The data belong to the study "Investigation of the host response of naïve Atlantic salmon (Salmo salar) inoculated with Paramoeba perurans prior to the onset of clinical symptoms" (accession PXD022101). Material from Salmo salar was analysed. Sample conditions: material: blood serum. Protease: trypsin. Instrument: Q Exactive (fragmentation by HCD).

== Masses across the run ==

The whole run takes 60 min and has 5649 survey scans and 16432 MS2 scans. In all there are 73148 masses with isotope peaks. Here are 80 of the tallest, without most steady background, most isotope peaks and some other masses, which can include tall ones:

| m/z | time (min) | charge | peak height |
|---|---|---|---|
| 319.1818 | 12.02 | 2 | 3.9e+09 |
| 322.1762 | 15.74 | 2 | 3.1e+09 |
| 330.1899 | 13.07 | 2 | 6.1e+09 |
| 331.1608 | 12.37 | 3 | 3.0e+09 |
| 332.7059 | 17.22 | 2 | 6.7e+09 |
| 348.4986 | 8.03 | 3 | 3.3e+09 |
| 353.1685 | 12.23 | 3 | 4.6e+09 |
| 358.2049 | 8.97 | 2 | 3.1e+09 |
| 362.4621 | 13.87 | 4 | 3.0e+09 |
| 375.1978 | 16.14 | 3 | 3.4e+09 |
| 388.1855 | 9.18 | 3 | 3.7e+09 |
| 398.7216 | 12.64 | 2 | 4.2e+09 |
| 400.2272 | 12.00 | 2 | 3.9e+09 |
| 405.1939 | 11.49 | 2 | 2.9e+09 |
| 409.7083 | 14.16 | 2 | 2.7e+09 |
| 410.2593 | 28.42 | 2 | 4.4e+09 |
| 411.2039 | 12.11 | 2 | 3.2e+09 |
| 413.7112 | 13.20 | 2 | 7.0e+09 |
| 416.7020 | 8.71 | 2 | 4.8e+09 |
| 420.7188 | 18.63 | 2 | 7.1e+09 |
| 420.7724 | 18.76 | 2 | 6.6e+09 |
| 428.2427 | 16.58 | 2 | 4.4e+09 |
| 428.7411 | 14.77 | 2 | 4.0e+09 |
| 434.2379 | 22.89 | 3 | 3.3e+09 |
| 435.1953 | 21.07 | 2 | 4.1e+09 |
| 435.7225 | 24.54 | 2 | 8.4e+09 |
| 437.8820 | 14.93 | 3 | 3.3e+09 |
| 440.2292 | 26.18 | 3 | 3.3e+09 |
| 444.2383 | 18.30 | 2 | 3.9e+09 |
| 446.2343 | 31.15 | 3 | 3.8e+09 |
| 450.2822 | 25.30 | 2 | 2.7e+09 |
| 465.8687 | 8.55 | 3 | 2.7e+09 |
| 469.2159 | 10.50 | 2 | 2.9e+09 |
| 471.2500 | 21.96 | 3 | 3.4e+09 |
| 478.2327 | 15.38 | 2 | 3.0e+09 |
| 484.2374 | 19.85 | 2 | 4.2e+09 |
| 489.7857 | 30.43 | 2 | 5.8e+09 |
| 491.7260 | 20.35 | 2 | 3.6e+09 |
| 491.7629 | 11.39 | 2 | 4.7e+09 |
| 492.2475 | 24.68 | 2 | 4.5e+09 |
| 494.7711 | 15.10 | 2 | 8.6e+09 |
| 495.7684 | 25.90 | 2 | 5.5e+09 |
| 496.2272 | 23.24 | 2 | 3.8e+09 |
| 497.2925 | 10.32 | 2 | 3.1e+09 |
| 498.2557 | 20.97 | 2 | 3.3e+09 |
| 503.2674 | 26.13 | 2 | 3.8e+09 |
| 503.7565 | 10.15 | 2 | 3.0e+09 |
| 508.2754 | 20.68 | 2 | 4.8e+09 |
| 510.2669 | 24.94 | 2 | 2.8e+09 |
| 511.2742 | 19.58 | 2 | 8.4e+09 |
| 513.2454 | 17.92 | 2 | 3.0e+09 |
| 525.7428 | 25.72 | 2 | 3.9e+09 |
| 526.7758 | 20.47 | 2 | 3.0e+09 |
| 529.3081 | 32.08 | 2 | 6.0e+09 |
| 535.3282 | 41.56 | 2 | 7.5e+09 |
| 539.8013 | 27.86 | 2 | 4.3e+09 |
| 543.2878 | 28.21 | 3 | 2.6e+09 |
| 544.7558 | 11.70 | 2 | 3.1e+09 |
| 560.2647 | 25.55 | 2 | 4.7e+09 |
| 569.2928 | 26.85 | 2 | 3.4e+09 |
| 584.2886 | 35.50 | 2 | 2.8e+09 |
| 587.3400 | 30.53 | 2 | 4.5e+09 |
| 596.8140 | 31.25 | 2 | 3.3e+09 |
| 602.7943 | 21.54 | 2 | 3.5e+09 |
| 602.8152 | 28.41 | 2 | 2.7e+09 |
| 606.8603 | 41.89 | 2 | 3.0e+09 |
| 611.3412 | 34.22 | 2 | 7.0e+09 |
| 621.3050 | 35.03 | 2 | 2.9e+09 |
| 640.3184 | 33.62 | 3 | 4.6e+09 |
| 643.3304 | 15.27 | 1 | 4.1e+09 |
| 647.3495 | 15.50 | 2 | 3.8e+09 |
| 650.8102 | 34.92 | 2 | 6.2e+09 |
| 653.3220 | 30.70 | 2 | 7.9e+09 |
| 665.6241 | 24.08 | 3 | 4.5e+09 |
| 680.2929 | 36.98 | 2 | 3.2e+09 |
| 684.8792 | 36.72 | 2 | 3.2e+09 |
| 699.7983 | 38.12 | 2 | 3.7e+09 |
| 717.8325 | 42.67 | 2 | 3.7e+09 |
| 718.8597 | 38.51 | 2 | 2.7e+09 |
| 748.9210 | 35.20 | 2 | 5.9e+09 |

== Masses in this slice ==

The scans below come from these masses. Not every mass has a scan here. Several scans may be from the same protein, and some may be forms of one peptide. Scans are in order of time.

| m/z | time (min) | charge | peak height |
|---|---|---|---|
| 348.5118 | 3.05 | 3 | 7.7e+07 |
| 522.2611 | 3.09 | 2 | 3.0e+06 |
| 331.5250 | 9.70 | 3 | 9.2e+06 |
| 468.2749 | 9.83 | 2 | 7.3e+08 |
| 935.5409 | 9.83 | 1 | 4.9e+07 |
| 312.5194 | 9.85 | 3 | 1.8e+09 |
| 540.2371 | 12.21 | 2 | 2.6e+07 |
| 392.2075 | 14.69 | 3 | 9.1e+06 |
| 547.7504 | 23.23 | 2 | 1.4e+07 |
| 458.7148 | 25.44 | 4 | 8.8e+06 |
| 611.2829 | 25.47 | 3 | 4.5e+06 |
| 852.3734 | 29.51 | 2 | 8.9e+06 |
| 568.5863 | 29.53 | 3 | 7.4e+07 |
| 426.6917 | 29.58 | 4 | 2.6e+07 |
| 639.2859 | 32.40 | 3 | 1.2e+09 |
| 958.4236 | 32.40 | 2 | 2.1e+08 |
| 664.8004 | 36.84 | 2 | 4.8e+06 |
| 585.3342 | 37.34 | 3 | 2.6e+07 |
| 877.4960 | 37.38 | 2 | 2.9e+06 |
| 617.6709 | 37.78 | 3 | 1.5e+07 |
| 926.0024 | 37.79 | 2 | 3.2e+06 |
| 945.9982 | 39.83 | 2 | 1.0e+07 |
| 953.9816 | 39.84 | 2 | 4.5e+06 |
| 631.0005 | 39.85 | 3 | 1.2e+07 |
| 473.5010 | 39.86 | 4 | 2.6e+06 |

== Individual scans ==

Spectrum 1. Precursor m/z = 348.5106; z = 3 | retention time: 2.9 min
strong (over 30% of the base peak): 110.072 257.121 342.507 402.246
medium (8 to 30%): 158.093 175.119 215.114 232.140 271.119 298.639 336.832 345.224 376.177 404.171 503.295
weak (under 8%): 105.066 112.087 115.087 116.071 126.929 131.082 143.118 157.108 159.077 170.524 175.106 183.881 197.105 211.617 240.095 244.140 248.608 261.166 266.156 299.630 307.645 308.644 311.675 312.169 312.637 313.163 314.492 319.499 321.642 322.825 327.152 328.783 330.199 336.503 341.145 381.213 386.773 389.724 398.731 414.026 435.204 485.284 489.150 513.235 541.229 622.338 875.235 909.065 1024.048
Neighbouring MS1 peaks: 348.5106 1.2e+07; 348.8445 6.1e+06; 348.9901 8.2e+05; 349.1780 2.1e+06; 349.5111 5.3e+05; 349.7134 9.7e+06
Fragment assignments: 175.119 [y1], 232.140 [y2], 345.224 [y3], 402.246 [y4], 503.295 [y5], 244.140 [b2], 404.171 [b3], 541.229 [b4], 271.119 [b4²⁺], 321.642 [b5²⁺], 435.204 [b8²⁺], 157.108 [y1-H2O], 158.093 [y1-NH3], 215.114 [y2-NH3], 485.284 [y5-H2O], 622.338 [y6-H2O], 311.675 [y6-H2O²⁺], 312.169 [y6-NH3²⁺], 312.637 [b5-H2O²⁺], 341.145 [b6-H2O²⁺], 376.177 [a3], 513.235 [a4], 342.507 [p-H2O³⁺], 131.082 [int(TG-CO)], 159.077 [int(TG)], 110.072 [Imm-H], 112.087 [Imm-R-NH3]
Peptide: RSC[+57.0215]HTGLGR
Confidence in the match: firm, 99%

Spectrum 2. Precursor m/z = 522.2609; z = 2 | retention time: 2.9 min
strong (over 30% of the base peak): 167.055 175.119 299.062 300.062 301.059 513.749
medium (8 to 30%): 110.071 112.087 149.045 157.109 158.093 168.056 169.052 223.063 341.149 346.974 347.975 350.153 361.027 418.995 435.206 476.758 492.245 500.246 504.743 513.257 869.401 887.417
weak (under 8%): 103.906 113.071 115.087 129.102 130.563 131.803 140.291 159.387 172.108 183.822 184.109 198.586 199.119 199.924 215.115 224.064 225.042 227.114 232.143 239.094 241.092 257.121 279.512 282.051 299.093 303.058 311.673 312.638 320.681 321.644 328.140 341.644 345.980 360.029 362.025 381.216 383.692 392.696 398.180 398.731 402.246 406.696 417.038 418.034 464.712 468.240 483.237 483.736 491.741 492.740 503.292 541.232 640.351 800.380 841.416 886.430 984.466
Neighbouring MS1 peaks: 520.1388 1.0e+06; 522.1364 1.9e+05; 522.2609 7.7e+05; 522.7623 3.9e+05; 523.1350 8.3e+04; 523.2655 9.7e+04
Same neutral mass as scan 1, in a different charge state and at about the same time. The peaks in common include that scan's b4, b5²⁺, b8²⁺, y1, y2, y4 and y5.
Fragment assignments: 175.119 [y1], 232.143 [y2], 402.246 [y4], 503.292 [y5], 640.351 [y6], 320.681 [y6²⁺], 800.380 [y7], 887.417 [y8], 541.232 [b4], 321.644 [b5²⁺], 350.153 [b6²⁺], 406.696 [b7²⁺], 869.401 [b8], 435.206 [b8²⁺], 157.109 [y1-H2O], 158.093 [y1-NH3], 215.115 [y2-NH3], 311.673 [y6-H2O²⁺], 227.114 [b2-NH3], 312.638 [b5-H2O²⁺], 341.149 [b6-H2O²⁺], 341.644 [b6-NH3²⁺], 398.180 [b7-NH3²⁺], 841.416 [a8], 513.257 [p-H2O²⁺], 513.749 [p-NH3²⁺], 110.071 [Imm-H], 112.087 [Imm-R-NH3]
Peptide: RSC[+57.0215]HTGLGR
Confidence in the match: firm, 99%

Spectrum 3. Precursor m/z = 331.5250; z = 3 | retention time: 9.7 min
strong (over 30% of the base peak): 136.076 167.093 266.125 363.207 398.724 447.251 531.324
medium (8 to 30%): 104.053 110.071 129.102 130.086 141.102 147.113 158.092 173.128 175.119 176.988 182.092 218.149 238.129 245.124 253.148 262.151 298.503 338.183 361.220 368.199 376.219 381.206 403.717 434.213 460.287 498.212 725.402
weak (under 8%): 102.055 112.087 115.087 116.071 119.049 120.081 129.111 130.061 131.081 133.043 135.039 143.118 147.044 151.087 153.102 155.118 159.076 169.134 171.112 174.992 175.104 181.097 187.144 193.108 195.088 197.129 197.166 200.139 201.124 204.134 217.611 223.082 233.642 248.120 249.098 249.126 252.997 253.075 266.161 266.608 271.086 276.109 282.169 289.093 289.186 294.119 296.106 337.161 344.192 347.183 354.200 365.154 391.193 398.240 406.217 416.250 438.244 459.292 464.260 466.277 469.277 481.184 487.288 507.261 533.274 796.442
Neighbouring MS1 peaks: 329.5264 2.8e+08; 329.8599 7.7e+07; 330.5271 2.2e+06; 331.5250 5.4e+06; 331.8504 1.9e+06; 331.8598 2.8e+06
Fragment assignments: 175.119 [y1], 262.151 [y2], 361.220 [y3], 460.287 [y4], 531.324 [y5], 725.402 [y6], 363.207 [y6²⁺], 796.442 [y7], 398.724 [y7²⁺], 447.251 [y8²⁺], 298.503 [y8³⁺], 197.129 [b2], 158.092 [y1-NH3], 245.124 [y2-NH3], 344.192 [y3-NH3], 354.200 [y6-H2O²⁺], 438.244 [y8-H2O²⁺], 169.134 [a2], 143.118 [int(AV-CO)], 171.112 [int(AV)], 238.129 [int(AH[+57.0215]-CO)], 266.125 [int(AH[+57.0215])], 337.161 [int(AH[+57.0215]A)], 434.213 [int(PAH[+57.0215]A)], 464.260 [int(H[+57.0215]AVV)], 110.071 [Imm-H], 112.087 [Imm-R-NH3]
Peptide: VPAH[+57.0215]AVVSR
Confidence in the match: good, 90%

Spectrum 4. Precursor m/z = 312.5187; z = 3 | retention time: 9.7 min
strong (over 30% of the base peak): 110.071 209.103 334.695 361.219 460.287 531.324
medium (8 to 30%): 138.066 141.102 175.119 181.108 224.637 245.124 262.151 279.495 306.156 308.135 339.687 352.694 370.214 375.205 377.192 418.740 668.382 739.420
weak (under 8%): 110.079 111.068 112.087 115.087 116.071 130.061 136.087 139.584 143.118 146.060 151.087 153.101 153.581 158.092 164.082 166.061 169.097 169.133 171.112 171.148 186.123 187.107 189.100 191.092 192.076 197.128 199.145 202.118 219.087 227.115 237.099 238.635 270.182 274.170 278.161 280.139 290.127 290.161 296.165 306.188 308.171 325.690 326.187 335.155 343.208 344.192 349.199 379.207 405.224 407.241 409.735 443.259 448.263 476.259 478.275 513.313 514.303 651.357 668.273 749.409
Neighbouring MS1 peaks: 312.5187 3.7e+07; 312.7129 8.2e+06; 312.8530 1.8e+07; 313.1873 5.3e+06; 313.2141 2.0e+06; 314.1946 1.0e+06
Relative to scan 3, the neutral mass is about 57.02 Da lighter. Shared peaks include scan 3's b2, y1, y2, y3, y4 and y5. Moved by the same mass, divided by the ion's charge: that scan's y6 to 668.382, y6²⁺ to 334.695, y7 to 739.420, y7²⁺ to 370.214, y8²⁺ to 418.740.
Fragment assignments: 175.119 [y1], 262.151 [y2], 361.219 [y3], 460.287 [y4], 531.324 [y5], 668.382 [y6], 334.695 [y6²⁺], 739.420 [y7], 370.214 [y7²⁺], 418.740 [y8²⁺], 279.495 [y8³⁺], 197.128 [b2], 405.224 [b4], 476.259 [b5], 238.635 [b5²⁺], 158.092 [y1-NH3], 245.124 [y2-NH3], 343.208 [y3-H2O], 344.192 [y3-NH3], 443.259 [y4-NH3], 513.313 [y5-H2O], 651.357 [y6-NH3], 325.690 [y6-H2O²⁺], 409.735 [y8-H2O²⁺], 169.133 [a2], 448.263 [a5], 141.102 [int(PA-CO)], 143.118 [int(AV-CO)], 169.097 [int(PA)], 171.112 [int(AV)], 171.148 [int(VV-CO)], 181.108 [int(AH-CO)], 187.107 [int(VS)], 199.145 [int(VV)], 209.103 [int(AH)], 270.182 [int(AVV)], 280.139 [int(AHA)], 306.156 [int(PAH)], 308.171 [int(HAV)], 377.192 [int(PAHA)], 379.207 [int(AHAV)], 407.241 [int(HAVV)], 110.071 [Imm-H], 112.087 [Imm-R-NH3]
Peptide: VPAHAVVSR
Confidence in the match: firm, 99%

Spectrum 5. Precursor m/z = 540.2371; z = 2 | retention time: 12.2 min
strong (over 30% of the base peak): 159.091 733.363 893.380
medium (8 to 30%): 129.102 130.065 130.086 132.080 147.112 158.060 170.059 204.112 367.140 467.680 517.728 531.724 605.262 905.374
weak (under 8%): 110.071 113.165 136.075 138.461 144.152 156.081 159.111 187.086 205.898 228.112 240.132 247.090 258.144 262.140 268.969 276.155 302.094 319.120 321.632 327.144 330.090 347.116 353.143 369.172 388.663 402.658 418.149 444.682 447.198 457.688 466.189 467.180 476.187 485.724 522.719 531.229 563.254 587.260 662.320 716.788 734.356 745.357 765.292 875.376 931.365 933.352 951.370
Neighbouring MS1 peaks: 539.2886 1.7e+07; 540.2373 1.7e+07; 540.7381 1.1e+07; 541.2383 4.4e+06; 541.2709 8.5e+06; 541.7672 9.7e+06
Fragment assignments: no assignments
Peptide: no reliable match

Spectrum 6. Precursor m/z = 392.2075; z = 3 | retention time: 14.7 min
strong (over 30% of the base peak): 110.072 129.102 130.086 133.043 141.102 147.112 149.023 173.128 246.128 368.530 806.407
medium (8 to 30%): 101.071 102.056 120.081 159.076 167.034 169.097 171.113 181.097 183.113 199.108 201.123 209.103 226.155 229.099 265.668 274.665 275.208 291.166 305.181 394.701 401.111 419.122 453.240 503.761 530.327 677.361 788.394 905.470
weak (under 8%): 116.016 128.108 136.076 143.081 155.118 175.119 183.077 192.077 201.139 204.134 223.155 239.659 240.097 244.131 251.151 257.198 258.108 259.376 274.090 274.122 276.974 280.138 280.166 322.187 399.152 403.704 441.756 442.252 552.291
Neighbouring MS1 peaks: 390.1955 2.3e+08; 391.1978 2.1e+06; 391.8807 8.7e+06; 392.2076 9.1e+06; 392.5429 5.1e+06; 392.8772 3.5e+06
Fragment assignments: 147.112 [y1], 275.208 [y2], 274.665 [y4²⁺], 677.361 [y5], 806.407 [y6], 403.704 [y6²⁺], 905.470 [y7], 453.240 [y7²⁺], 503.761 [y8²⁺], 552.291 [y9²⁺], 368.530 [y9³⁺], 169.097 [b2], 129.102 [y1-H2O], 130.086 [y1-NH3], 257.198 [y2-H2O], 788.394 [y6-H2O], 394.701 [y6-H2O²⁺], 141.102 [a2], 401.111 [int(EEC[+57.0215]-H2O)], 419.122 [int(EEC[+57.0215])], 102.056 [Imm-E], 133.043 [Imm-C(cam)]
Peptide: APTVEEC[+57.0215]IKK
Confidence in the match: firm, 99%

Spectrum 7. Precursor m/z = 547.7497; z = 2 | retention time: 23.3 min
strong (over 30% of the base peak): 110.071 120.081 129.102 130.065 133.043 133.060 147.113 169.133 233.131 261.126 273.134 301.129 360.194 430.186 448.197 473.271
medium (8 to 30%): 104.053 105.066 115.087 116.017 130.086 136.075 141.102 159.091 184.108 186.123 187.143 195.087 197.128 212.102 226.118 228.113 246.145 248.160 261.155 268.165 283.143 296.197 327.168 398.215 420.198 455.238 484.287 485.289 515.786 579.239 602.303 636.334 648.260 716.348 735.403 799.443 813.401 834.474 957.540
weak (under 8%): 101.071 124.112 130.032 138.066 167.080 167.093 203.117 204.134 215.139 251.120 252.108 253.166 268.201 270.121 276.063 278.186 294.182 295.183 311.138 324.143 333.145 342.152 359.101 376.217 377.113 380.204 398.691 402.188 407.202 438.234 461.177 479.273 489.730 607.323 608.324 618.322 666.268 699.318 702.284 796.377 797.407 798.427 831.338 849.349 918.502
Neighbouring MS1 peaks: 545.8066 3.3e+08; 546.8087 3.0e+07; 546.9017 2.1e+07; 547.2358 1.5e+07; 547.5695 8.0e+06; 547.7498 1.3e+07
Fragment assignments: 133.060 [y1], 246.145 [y2], 186.123 [b2], 461.177 [b4], 849.349 [b7], 831.338 [b7-H2O], 133.043 [Imm-C(cam)], 159.091 [Imm-W]
Peptide: GKC[+57.0215]DTWTIN
Confidence in the match: speculative, 35%

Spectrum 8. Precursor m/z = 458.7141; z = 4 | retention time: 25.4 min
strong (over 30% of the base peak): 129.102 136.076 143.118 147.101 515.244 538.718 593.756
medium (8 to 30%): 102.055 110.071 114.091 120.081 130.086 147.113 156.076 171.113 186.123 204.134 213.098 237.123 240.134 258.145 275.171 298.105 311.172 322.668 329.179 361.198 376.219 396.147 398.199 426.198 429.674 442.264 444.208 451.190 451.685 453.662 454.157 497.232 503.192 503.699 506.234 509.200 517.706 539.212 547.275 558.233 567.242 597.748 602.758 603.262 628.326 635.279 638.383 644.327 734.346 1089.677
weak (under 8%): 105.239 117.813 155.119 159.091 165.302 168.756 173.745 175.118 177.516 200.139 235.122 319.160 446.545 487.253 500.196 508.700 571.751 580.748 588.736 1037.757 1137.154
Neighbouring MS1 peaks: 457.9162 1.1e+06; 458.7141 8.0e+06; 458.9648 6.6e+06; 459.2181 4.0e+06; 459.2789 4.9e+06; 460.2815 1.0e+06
Fragment assignments: 147.113 [y1], 204.134 [y2], 275.171 [y3], 376.219 [y4], 517.706 [y10²⁺], 567.242 [y11²⁺], 602.758 [y12²⁺], 258.145 [b2], 329.179 [b3], 444.208 [b4], 515.244 [b5], 628.326 [b6], 597.748 [b12²⁺], 129.102 [y1-H2O], 130.086 [y1-NH3], 186.123 [y2-H2O], 508.700 [y10-H2O²⁺], 509.200 [y10-NH3²⁺], 558.233 [y11-H2O²⁺], 593.756 [y12-H2O²⁺], 240.134 [b2-H2O], 311.172 [b3-H2O], 426.198 [b4-H2O], 497.232 [b5-H2O], 487.253 [a5], 102.055 [Imm-E], 136.076 [Imm-Y], 603.262 [y12²⁺ iso1]
Peptide: KEADAIAVDGGEVYTAGK with a calcium ion in place of two protons (+37.947 Da); the site is not settled
Confidence in the match: good, 90%

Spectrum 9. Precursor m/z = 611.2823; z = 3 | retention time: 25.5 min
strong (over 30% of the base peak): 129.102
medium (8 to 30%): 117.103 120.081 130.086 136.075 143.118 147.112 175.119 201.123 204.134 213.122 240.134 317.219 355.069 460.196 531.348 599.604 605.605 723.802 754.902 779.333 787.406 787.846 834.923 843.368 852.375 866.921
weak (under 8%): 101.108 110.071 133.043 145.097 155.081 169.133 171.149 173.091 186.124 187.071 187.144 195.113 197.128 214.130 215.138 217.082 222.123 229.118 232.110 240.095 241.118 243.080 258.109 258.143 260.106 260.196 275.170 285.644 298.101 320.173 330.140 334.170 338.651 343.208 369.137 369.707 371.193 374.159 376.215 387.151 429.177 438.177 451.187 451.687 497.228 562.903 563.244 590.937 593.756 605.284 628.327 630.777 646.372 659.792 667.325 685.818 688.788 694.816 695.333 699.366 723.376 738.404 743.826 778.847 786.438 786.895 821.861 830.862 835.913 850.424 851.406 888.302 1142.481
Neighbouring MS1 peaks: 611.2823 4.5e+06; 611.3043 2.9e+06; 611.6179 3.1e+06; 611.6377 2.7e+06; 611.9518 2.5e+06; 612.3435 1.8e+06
Same neutral mass as scan 8, at another charge and at about the same time. A modification may sit on another residue here, which would move the fragments between the two sites. Recurring here: scan 8's b2, b6, y1, y2, y3 and y4.
Fragment assignments: 147.112 [y1], 204.134 [y2], 275.170 [y3], 376.215 [y4], 460.196 [y9²⁺], 694.816 [y14²⁺], 787.846 [y16²⁺], 852.375 [y17²⁺], 258.143 [b2], 628.327 [b6], 699.366 [b7], 779.333 [b15²⁺], 843.368 [b17²⁺], 129.102 [y1-H2O], 130.086 [y1-NH3], 186.124 [y2-H2O], 451.187 [y9-H2O²⁺], 451.687 [y9-NH3²⁺], 593.756 [y12-H2O²⁺], 685.818 [y14-H2O²⁺], 743.826 [y15-NH3²⁺], 778.847 [y16-H2O²⁺], 240.134 [b2-H2O], 241.118 [b2-NH3], 497.228 [b5-H2O], 101.108 [a1], 605.284 [p-H2O³⁺], 605.605 [p-NH3³⁺], 258.109 [int(ADA)], 371.193 [int(ADAI)], 387.151 [int(EADA)], 136.075 [Imm-Y]
Peptide: KEADAIAVDGGEVYTAGK and a calcium ion in place of two protons (+37.947 Da), position not fixed by the fragments
Confidence in the match: good, 90%

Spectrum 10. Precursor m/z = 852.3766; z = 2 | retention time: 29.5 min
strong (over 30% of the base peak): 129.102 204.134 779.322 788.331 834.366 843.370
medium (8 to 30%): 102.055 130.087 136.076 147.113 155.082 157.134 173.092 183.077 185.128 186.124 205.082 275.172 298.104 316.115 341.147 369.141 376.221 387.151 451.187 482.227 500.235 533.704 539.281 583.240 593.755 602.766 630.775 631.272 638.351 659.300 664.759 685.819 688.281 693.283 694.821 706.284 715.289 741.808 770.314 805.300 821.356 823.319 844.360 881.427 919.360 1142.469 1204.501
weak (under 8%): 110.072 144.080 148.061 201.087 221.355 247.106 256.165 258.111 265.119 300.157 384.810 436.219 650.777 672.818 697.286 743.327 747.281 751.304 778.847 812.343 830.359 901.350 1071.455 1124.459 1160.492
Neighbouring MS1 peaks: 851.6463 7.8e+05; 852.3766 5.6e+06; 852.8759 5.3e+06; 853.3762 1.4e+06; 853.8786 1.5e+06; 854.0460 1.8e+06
Against scan 9, the neutral mass is about 128.09 Da lighter. Shared peaks include that scan's y1, y2, y3, y4 and y14²⁺. Shifted by that mass: that scan's b6 to 500.235 (b5 here).
Fragment assignments: 147.113 [y1], 204.134 [y2], 275.172 [y3], 376.221 [y4], 539.281 [y5], 638.351 [y6], 881.427 [y9], 1204.501 [y12], 602.766 [y12²⁺], 659.300 [y13²⁺], 694.821 [y14²⁺], 201.087 [b2], 316.115 [b3], 387.151 [b4], 500.235 [b5], 823.319 [b8], 129.102 [y1-H2O], 130.087 [y1-NH3], 186.124 [y2-H2O], 593.755 [y12-H2O²⁺], 685.819 [y14-H2O²⁺], 743.327 [y15-H2O²⁺], 778.847 [y16-H2O²⁺], 183.077 [b2-H2O], 298.104 [b3-H2O], 369.141 [b4-H2O], 482.227 [b5-H2O], 805.300 [b8-H2O], 919.360 [b10-H2O], 102.055 [a1], 173.092 [a2], 843.370 [p-H2O²⁺], 157.134 [int(AI-CO)], 185.128 [int(AI)], 247.106 [int(YT-H2O)], 256.165 [int(AIA)], 258.111 [int(ADA)], 265.119 [int(YT)], 300.157 [int(DAI)], 136.076 [Imm-Y]
Peptide: EADAIAVDGGEVYTAGK with a calcium ion in place of two protons (+37.947 Da); the site is not settled
Confidence in the match: good, 90%

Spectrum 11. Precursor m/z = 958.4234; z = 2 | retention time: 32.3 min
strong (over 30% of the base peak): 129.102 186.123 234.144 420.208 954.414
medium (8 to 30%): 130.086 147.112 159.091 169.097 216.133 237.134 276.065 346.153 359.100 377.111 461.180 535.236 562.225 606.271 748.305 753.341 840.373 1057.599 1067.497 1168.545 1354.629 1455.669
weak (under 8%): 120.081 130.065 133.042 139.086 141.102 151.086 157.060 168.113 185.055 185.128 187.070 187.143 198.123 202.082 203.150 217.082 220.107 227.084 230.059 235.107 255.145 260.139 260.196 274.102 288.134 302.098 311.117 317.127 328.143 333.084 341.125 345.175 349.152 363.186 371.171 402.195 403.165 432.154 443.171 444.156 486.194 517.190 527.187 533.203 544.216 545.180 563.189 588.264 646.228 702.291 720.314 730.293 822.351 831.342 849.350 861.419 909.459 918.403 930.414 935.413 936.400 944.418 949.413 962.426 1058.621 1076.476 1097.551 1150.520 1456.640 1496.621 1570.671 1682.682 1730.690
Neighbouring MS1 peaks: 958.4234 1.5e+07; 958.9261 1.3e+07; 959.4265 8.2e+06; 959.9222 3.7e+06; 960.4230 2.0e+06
Fragment assignments: 147.112 [y1], 234.144 [y2], 363.186 [y3], 420.208 [y4], 535.236 [y5], 606.271 [y6], 753.341 [y7], 840.373 [y8], 954.414 [y9], 1067.497 [y10], 1168.545 [y11], 1354.629 [y12], 1455.669 [y13], 186.123 [b2], 346.153 [b3], 461.180 [b4], 562.225 [b5], 748.305 [b6], 849.350 [b7], 962.426 [b8], 1076.476 [b9], 129.102 [y1-H2O], 130.086 [y1-NH3], 216.133 [y2-H2O], 345.175 [y3-H2O], 402.195 [y4-H2O], 588.264 [y6-H2O], 822.351 [y8-H2O], 936.400 [y9-H2O], 168.113 [b2-H2O], 169.097 [b2-NH3], 328.143 [b3-H2O], 443.171 [b4-H2O], 444.156 [b4-NH3], 544.216 [b5-H2O], 730.293 [b6-H2O], 831.342 [b7-H2O], 944.418 [b8-H2O], 720.314 [a6], 949.413 [p-H2O²⁺], 187.070 [int(AD)], 202.082 [int(NS)], 217.082 [int(DT)], 235.107 [int(SF)], 260.139 [int(TW-CO)], 274.102 [int(GES)], 276.065 [int(C[+57.0215]D)], 288.134 [int(TW)], 302.098 [int(DGE)], 349.152 [int(NSF)], 359.100 [int(C[+57.0215]DT-H2O)], 377.111 [int(C[+57.0215]DT)], 563.189 [int(C[+57.0215]DTW)], 120.081 [Imm-F], 133.042 [Imm-C(cam)], 159.091 [Imm-W]
Peptide: GKC[+57.0215]DTWTINSFADGESK
Confidence in the match: firm, 99%

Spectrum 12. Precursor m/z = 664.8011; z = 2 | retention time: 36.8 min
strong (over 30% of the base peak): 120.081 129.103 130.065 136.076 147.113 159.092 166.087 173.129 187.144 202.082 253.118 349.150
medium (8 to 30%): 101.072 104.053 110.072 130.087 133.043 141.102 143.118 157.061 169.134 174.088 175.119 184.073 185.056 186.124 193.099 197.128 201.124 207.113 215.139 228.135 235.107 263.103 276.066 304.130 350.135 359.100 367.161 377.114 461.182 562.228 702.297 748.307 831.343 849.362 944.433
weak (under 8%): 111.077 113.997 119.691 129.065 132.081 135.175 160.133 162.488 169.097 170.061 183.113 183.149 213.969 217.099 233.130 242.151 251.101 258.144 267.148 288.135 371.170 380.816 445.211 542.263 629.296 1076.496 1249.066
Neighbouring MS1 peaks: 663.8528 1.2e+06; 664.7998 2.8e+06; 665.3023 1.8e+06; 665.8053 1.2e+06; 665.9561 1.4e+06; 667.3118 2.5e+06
Against scan 11, the neutral mass is about 587.24 Da lighter. Shared peaks include scan 11's b2, b4, b5, b6, b7 and b9. Moved by the same mass: that scan's y9 to 367.161 (y3 here).
Fragment assignments: 166.087 [y1], 253.118 [y2], 367.161 [y3], 186.124 [b2], 461.182 [b4], 562.228 [b5], 748.307 [b6], 849.362 [b7], 1076.496 [b9], 235.107 [y2-H2O], 349.150 [y3-H2O], 350.135 [y3-NH3], 169.097 [b2-NH3], 831.343 [b7-H2O], 944.433 [b8-H2O], 359.100 [int(C[+57.0215]DT-H2O)], 377.114 [int(C[+57.0215]DT)], 120.081 [Imm-F], 133.043 [Imm-C(cam)], 159.092 [Imm-W]
Peptide: GKC[+57.0215]DTWTINSF
Confidence in the match: firm, 99%

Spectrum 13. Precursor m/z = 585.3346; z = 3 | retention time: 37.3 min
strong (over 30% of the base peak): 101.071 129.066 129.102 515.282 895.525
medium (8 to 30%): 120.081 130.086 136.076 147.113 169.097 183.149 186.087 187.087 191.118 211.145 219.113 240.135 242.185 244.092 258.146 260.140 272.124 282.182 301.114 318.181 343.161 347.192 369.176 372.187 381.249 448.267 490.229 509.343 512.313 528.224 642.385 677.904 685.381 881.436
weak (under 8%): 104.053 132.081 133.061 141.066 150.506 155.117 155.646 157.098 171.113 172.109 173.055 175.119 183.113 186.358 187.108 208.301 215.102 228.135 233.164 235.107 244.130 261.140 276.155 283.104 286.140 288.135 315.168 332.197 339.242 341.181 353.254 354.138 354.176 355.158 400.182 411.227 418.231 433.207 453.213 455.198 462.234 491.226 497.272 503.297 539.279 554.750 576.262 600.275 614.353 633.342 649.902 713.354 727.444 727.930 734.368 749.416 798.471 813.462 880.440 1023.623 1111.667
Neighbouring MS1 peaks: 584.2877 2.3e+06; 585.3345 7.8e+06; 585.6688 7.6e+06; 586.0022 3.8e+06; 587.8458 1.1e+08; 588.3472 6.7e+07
Fragment assignments: 147.113 [y1], 276.155 [y2], 347.192 [y3], 418.231 [y4], 515.282 [y5], 258.146 [y5²⁺], 614.353 [y6], 685.381 [y7], 798.471 [y8], 895.525 [y9], 448.267 [y9²⁺], 1023.623 [y10], 512.313 [y10²⁺], 642.385 [y12²⁺], 677.904 [y13²⁺], 727.444 [y14²⁺], 813.462 [y16²⁺], 129.066 [b2], 186.087 [b3], 301.114 [b4], 400.182 [b5], 129.102 [y1-H2O], 130.086 [y1-NH3], 497.272 [y5-H2O], 283.104 [b4-H2O], 453.213 [b6-H2O], 600.275 [b7-H2O], 713.354 [b8-H2O], 101.071 [a2], 372.187 [a5], 169.097 [int(PA)], 171.113 [int(VA)], 173.055 [int(GD)], 183.149 [int(PL-CO)], 187.108 [int(DV-CO)], 191.118 [int(AF-CO)], 211.145 [int(PL)], 215.102 [int(DV)], 219.113 [int(AF)], 240.135 [int(PAA)], 242.185 [int(IK)], 244.092 [int(AGD)], 272.124 [int(GDV)], 282.182 [int(PLA)], 286.140 [int(DVA)], 318.181 [int(VAF)], 332.197 [int(AFI)], 343.161 [int(AGDV)], 369.176 [int(PAAE)], 381.249 [int(PLAV)], 433.207 [int(DVAF)], 120.081 [Imm-F]
Peptide: GAGDVAFIKPLAVPAAEK
Confidence in the match: firm, 99%

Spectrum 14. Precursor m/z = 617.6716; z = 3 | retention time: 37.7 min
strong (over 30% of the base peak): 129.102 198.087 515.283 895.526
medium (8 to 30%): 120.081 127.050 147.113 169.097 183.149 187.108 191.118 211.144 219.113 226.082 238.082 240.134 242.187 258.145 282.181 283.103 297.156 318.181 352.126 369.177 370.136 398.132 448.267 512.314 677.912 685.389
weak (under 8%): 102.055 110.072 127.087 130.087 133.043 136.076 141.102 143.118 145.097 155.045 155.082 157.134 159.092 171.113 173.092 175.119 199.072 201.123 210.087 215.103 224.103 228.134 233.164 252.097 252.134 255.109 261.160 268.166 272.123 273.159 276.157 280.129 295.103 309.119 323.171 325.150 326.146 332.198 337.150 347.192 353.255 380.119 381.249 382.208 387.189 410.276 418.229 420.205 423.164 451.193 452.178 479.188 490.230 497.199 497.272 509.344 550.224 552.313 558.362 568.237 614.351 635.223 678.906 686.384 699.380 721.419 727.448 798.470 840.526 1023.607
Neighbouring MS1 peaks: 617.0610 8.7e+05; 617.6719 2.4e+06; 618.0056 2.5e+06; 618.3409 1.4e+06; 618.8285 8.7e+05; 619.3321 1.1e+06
Compared with scan 13, the neutral mass is about 97.01 Da heavier. Shared peaks include scan 13's y6, y7, y8, y9, y9²⁺, y10²⁺, y13²⁺ and y14²⁺. Shifted by that mass: that scan's b2 to 226.082 (b3 here), b3 to 283.103 (b4 here), b4 to 398.132 (b5 here), b5 to 497.199 (b6 here).
Fragment assignments: 147.113 [y1], 276.157 [y2], 347.192 [y3], 418.229 [y4], 515.283 [y5], 258.145 [y5²⁺], 614.351 [y6], 685.389 [y7], 798.470 [y8], 895.526 [y9], 448.267 [y9²⁺], 512.314 [y10²⁺], 677.912 [y13²⁺], 727.448 [y14²⁺], 155.045 [b2], 226.082 [b3], 283.103 [b4], 398.132 [b5], 497.199 [b6], 568.237 [b7], 129.102 [y1-H2O], 130.087 [y1-NH3], 497.272 [y5-H2O], 380.119 [b5-H2O], 479.188 [b6-H2O], 550.224 [b7-H2O], 127.050 [a2], 198.087 [a3], 255.109 [a4], 370.136 [a5], 141.102 [int(PA-CO)], 143.118 [int(VA-CO)], 169.097 [int(PA)], 171.113 [int(VA)], 183.149 [int(PL-CO)], 187.108 [int(DV-CO)], 191.118 [int(AF-CO)], 211.144 [int(PL)], 215.103 [int(DV)], 219.113 [int(AF)], 233.164 [int(FI-CO)], 240.134 [int(PAA)], 242.187 [int(IK)], 261.160 [int(FI)], 268.166 [int(AVP)], 272.123 [int(GDV)], 282.181 [int(PLA)], 318.181 [int(VAF)], 332.198 [int(AFI)], 369.177 [int(PAAE)], 381.249 [int(PLAV)], 410.276 [int(KPLA)], 102.055 [Imm-E], 120.081 [Imm-F]
Peptide: D[-18.0106]GAGDVAFIKPLAVPAAEK
Confidence in the match: good, 85%

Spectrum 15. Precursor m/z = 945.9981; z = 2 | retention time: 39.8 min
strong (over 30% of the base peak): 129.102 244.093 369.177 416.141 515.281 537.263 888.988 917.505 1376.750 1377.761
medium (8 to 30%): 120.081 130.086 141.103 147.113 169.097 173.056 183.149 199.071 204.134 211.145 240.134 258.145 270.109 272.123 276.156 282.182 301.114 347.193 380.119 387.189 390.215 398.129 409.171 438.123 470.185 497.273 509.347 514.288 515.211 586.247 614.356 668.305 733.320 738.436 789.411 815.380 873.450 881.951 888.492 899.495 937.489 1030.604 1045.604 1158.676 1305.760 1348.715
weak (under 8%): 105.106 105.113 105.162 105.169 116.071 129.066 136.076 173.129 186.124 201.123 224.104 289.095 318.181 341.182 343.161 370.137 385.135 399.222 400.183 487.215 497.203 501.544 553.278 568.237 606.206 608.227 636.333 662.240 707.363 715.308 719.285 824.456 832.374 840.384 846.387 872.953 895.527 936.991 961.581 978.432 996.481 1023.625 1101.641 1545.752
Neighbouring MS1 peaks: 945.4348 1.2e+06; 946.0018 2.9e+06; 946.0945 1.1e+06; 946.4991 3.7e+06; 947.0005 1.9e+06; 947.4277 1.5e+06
Fragment assignments: 147.113 [y1], 369.177 [y3], 537.263 [y5], 636.333 [y6], 707.363 [y7], 917.505 [y9], 1045.604 [y10], 1158.676 [y11], 1305.760 [y12], 738.436 [y14²⁺], 824.456 [y16²⁺], 888.492 [y18²⁺], 173.056 [b2], 244.093 [b3], 301.114 [b4], 416.141 [b5], 515.211 [b6], 586.247 [b7], 733.320 [b8], 846.387 [b9], 872.953 [b18²⁺], 129.102 [y1-H2O], 130.086 [y1-NH3], 899.495 [y9-H2O], 398.129 [b5-H2O], 497.203 [b6-H2O], 568.237 [b7-H2O], 715.308 [b8-H2O], 487.215 [a6], 936.991 [p-H2O²⁺], 937.489 [p-NH3²⁺], 240.134 [int(PAA)], 272.123 [int(GDV)], 282.182 [int(PLA)], 318.181 [int(VAF)], 343.161 [int(AGDV)], 120.081 [Imm-F], 873.450 [b18²⁺ iso1], 888.988 [y18²⁺ iso1]
Peptide: DGAGDVAFIKPLAVPAAEK and a sodium ion in place of a proton (+21.982 Da), position not fixed by the fragments
Confidence in the match: good, 90%

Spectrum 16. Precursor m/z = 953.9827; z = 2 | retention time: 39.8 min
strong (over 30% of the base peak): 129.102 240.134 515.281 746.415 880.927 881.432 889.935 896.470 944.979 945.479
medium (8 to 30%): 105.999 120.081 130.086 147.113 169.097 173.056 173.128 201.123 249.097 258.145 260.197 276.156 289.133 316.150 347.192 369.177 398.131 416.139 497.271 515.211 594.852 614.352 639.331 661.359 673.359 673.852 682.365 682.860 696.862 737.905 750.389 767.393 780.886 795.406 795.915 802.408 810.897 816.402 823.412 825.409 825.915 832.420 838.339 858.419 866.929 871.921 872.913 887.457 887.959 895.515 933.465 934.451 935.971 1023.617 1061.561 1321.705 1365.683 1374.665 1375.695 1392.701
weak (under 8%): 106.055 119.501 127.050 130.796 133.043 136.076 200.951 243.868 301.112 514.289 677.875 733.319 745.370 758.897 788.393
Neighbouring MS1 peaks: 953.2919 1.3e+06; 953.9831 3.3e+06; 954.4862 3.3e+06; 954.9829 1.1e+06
Fragment assignments: no assignments
Peptide: unidentified

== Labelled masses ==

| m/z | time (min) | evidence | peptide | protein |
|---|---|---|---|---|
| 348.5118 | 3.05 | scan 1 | RSC[+57.0215]HTGLGR | tf1 (or a close relative) |
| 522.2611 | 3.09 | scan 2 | RSC[+57.0215]HTGLGR | tf1 (or a close relative) |
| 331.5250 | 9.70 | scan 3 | VPAH[+57.0215]AVVSR | tf1 (or a close relative) |
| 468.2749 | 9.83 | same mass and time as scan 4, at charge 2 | VPAHAVVSR | tf1 (or a close relative) |
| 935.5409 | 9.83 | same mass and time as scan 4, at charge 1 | VPAHAVVSR | tf1 (or a close relative) |
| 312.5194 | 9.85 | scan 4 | VPAHAVVSR | tf1 (or a close relative) |
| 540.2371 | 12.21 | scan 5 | unassigned | - |
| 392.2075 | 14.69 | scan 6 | APTVEEC[+57.0215]IKK | tf1 (or a close relative) |
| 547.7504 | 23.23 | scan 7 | GKC[+57.0215]DTWTIN (only a guess) | tf1 (or a close relative), if the peptide is right |
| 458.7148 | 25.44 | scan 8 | KEADAIAVDGGEVYTAGK with a calcium ion in place of two protons (+37.947 Da); the site is not settled | tf1 (or a close relative) |
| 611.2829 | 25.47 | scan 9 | KEADAIAVDGGEVYTAGK with a calcium ion in place of two protons (+37.947 Da); the site is not settled | tf1 (or a close relative) |
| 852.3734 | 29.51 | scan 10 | EADAIAVDGGEVYTAGK, carrying a calcium ion in place of two protons (+37.947 Da) at an undetermined site | tf1 (or a close relative) |
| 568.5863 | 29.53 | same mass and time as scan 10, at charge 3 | EADAIAVDGGEVYTAGK with a calcium ion in place of two protons (+37.947 Da) (unlocalised) | tf1 (or a close relative) |
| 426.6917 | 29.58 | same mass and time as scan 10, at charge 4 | EADAIAVDGGEVYTAGK with a calcium ion in place of two protons (+37.947 Da) (unlocalised) | tf1 (or a close relative) |
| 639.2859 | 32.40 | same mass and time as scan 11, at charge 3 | GKC[+57.0215]DTWTINSFADGESK | tf1 (or a close relative) |
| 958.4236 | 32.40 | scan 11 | GKC[+57.0215]DTWTINSFADGESK | tf1 (or a close relative) |
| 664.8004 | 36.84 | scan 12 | GKC[+57.0215]DTWTINSF | tf1 (or a close relative) |
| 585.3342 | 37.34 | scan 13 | GAGDVAFIKPLAVPAAEK | tf1 (or a close relative) |
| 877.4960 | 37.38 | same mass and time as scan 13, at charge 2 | GAGDVAFIKPLAVPAAEK | tf1 (or a close relative) |
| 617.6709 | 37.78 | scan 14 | D[-18.0106]GAGDVAFIKPLAVPAAEK | tf1 (or a close relative) |
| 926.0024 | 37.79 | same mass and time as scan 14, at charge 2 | D[-18.0106]GAGDVAFIKPLAVPAAEK | tf1 (or a close relative) |
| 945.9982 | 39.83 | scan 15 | DGAGDVAFIKPLAVPAAEK and a sodium ion in place of a proton (+21.982 Da), position not fixed by the fragments | tf1 (or a close relative) |
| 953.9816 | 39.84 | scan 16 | unassigned | - |
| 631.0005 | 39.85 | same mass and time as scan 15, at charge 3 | DGAGDVAFIKPLAVPAAEK plus a sodium ion in place of a proton (+21.982 Da), site not determined | tf1 (or a close relative) |
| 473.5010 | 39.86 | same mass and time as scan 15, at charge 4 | DGAGDVAFIKPLAVPAAEK, carrying a sodium ion in place of a proton (+21.982 Da) at an undetermined site | tf1 (or a close relative) |

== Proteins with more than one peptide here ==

- Scans 1, 2, 3, 4, 6, 8, 9, 10, 11, 12, 13, 14 and 15: 9 peptides of Serotransferrin-1 (tf1, P80426). These scans cover residues 210-228, 254-262, 351-367, 373-382, 386-403 and 449-457 of its 690 residues. Each could also come from a close relative. Scan 7 may belong here too.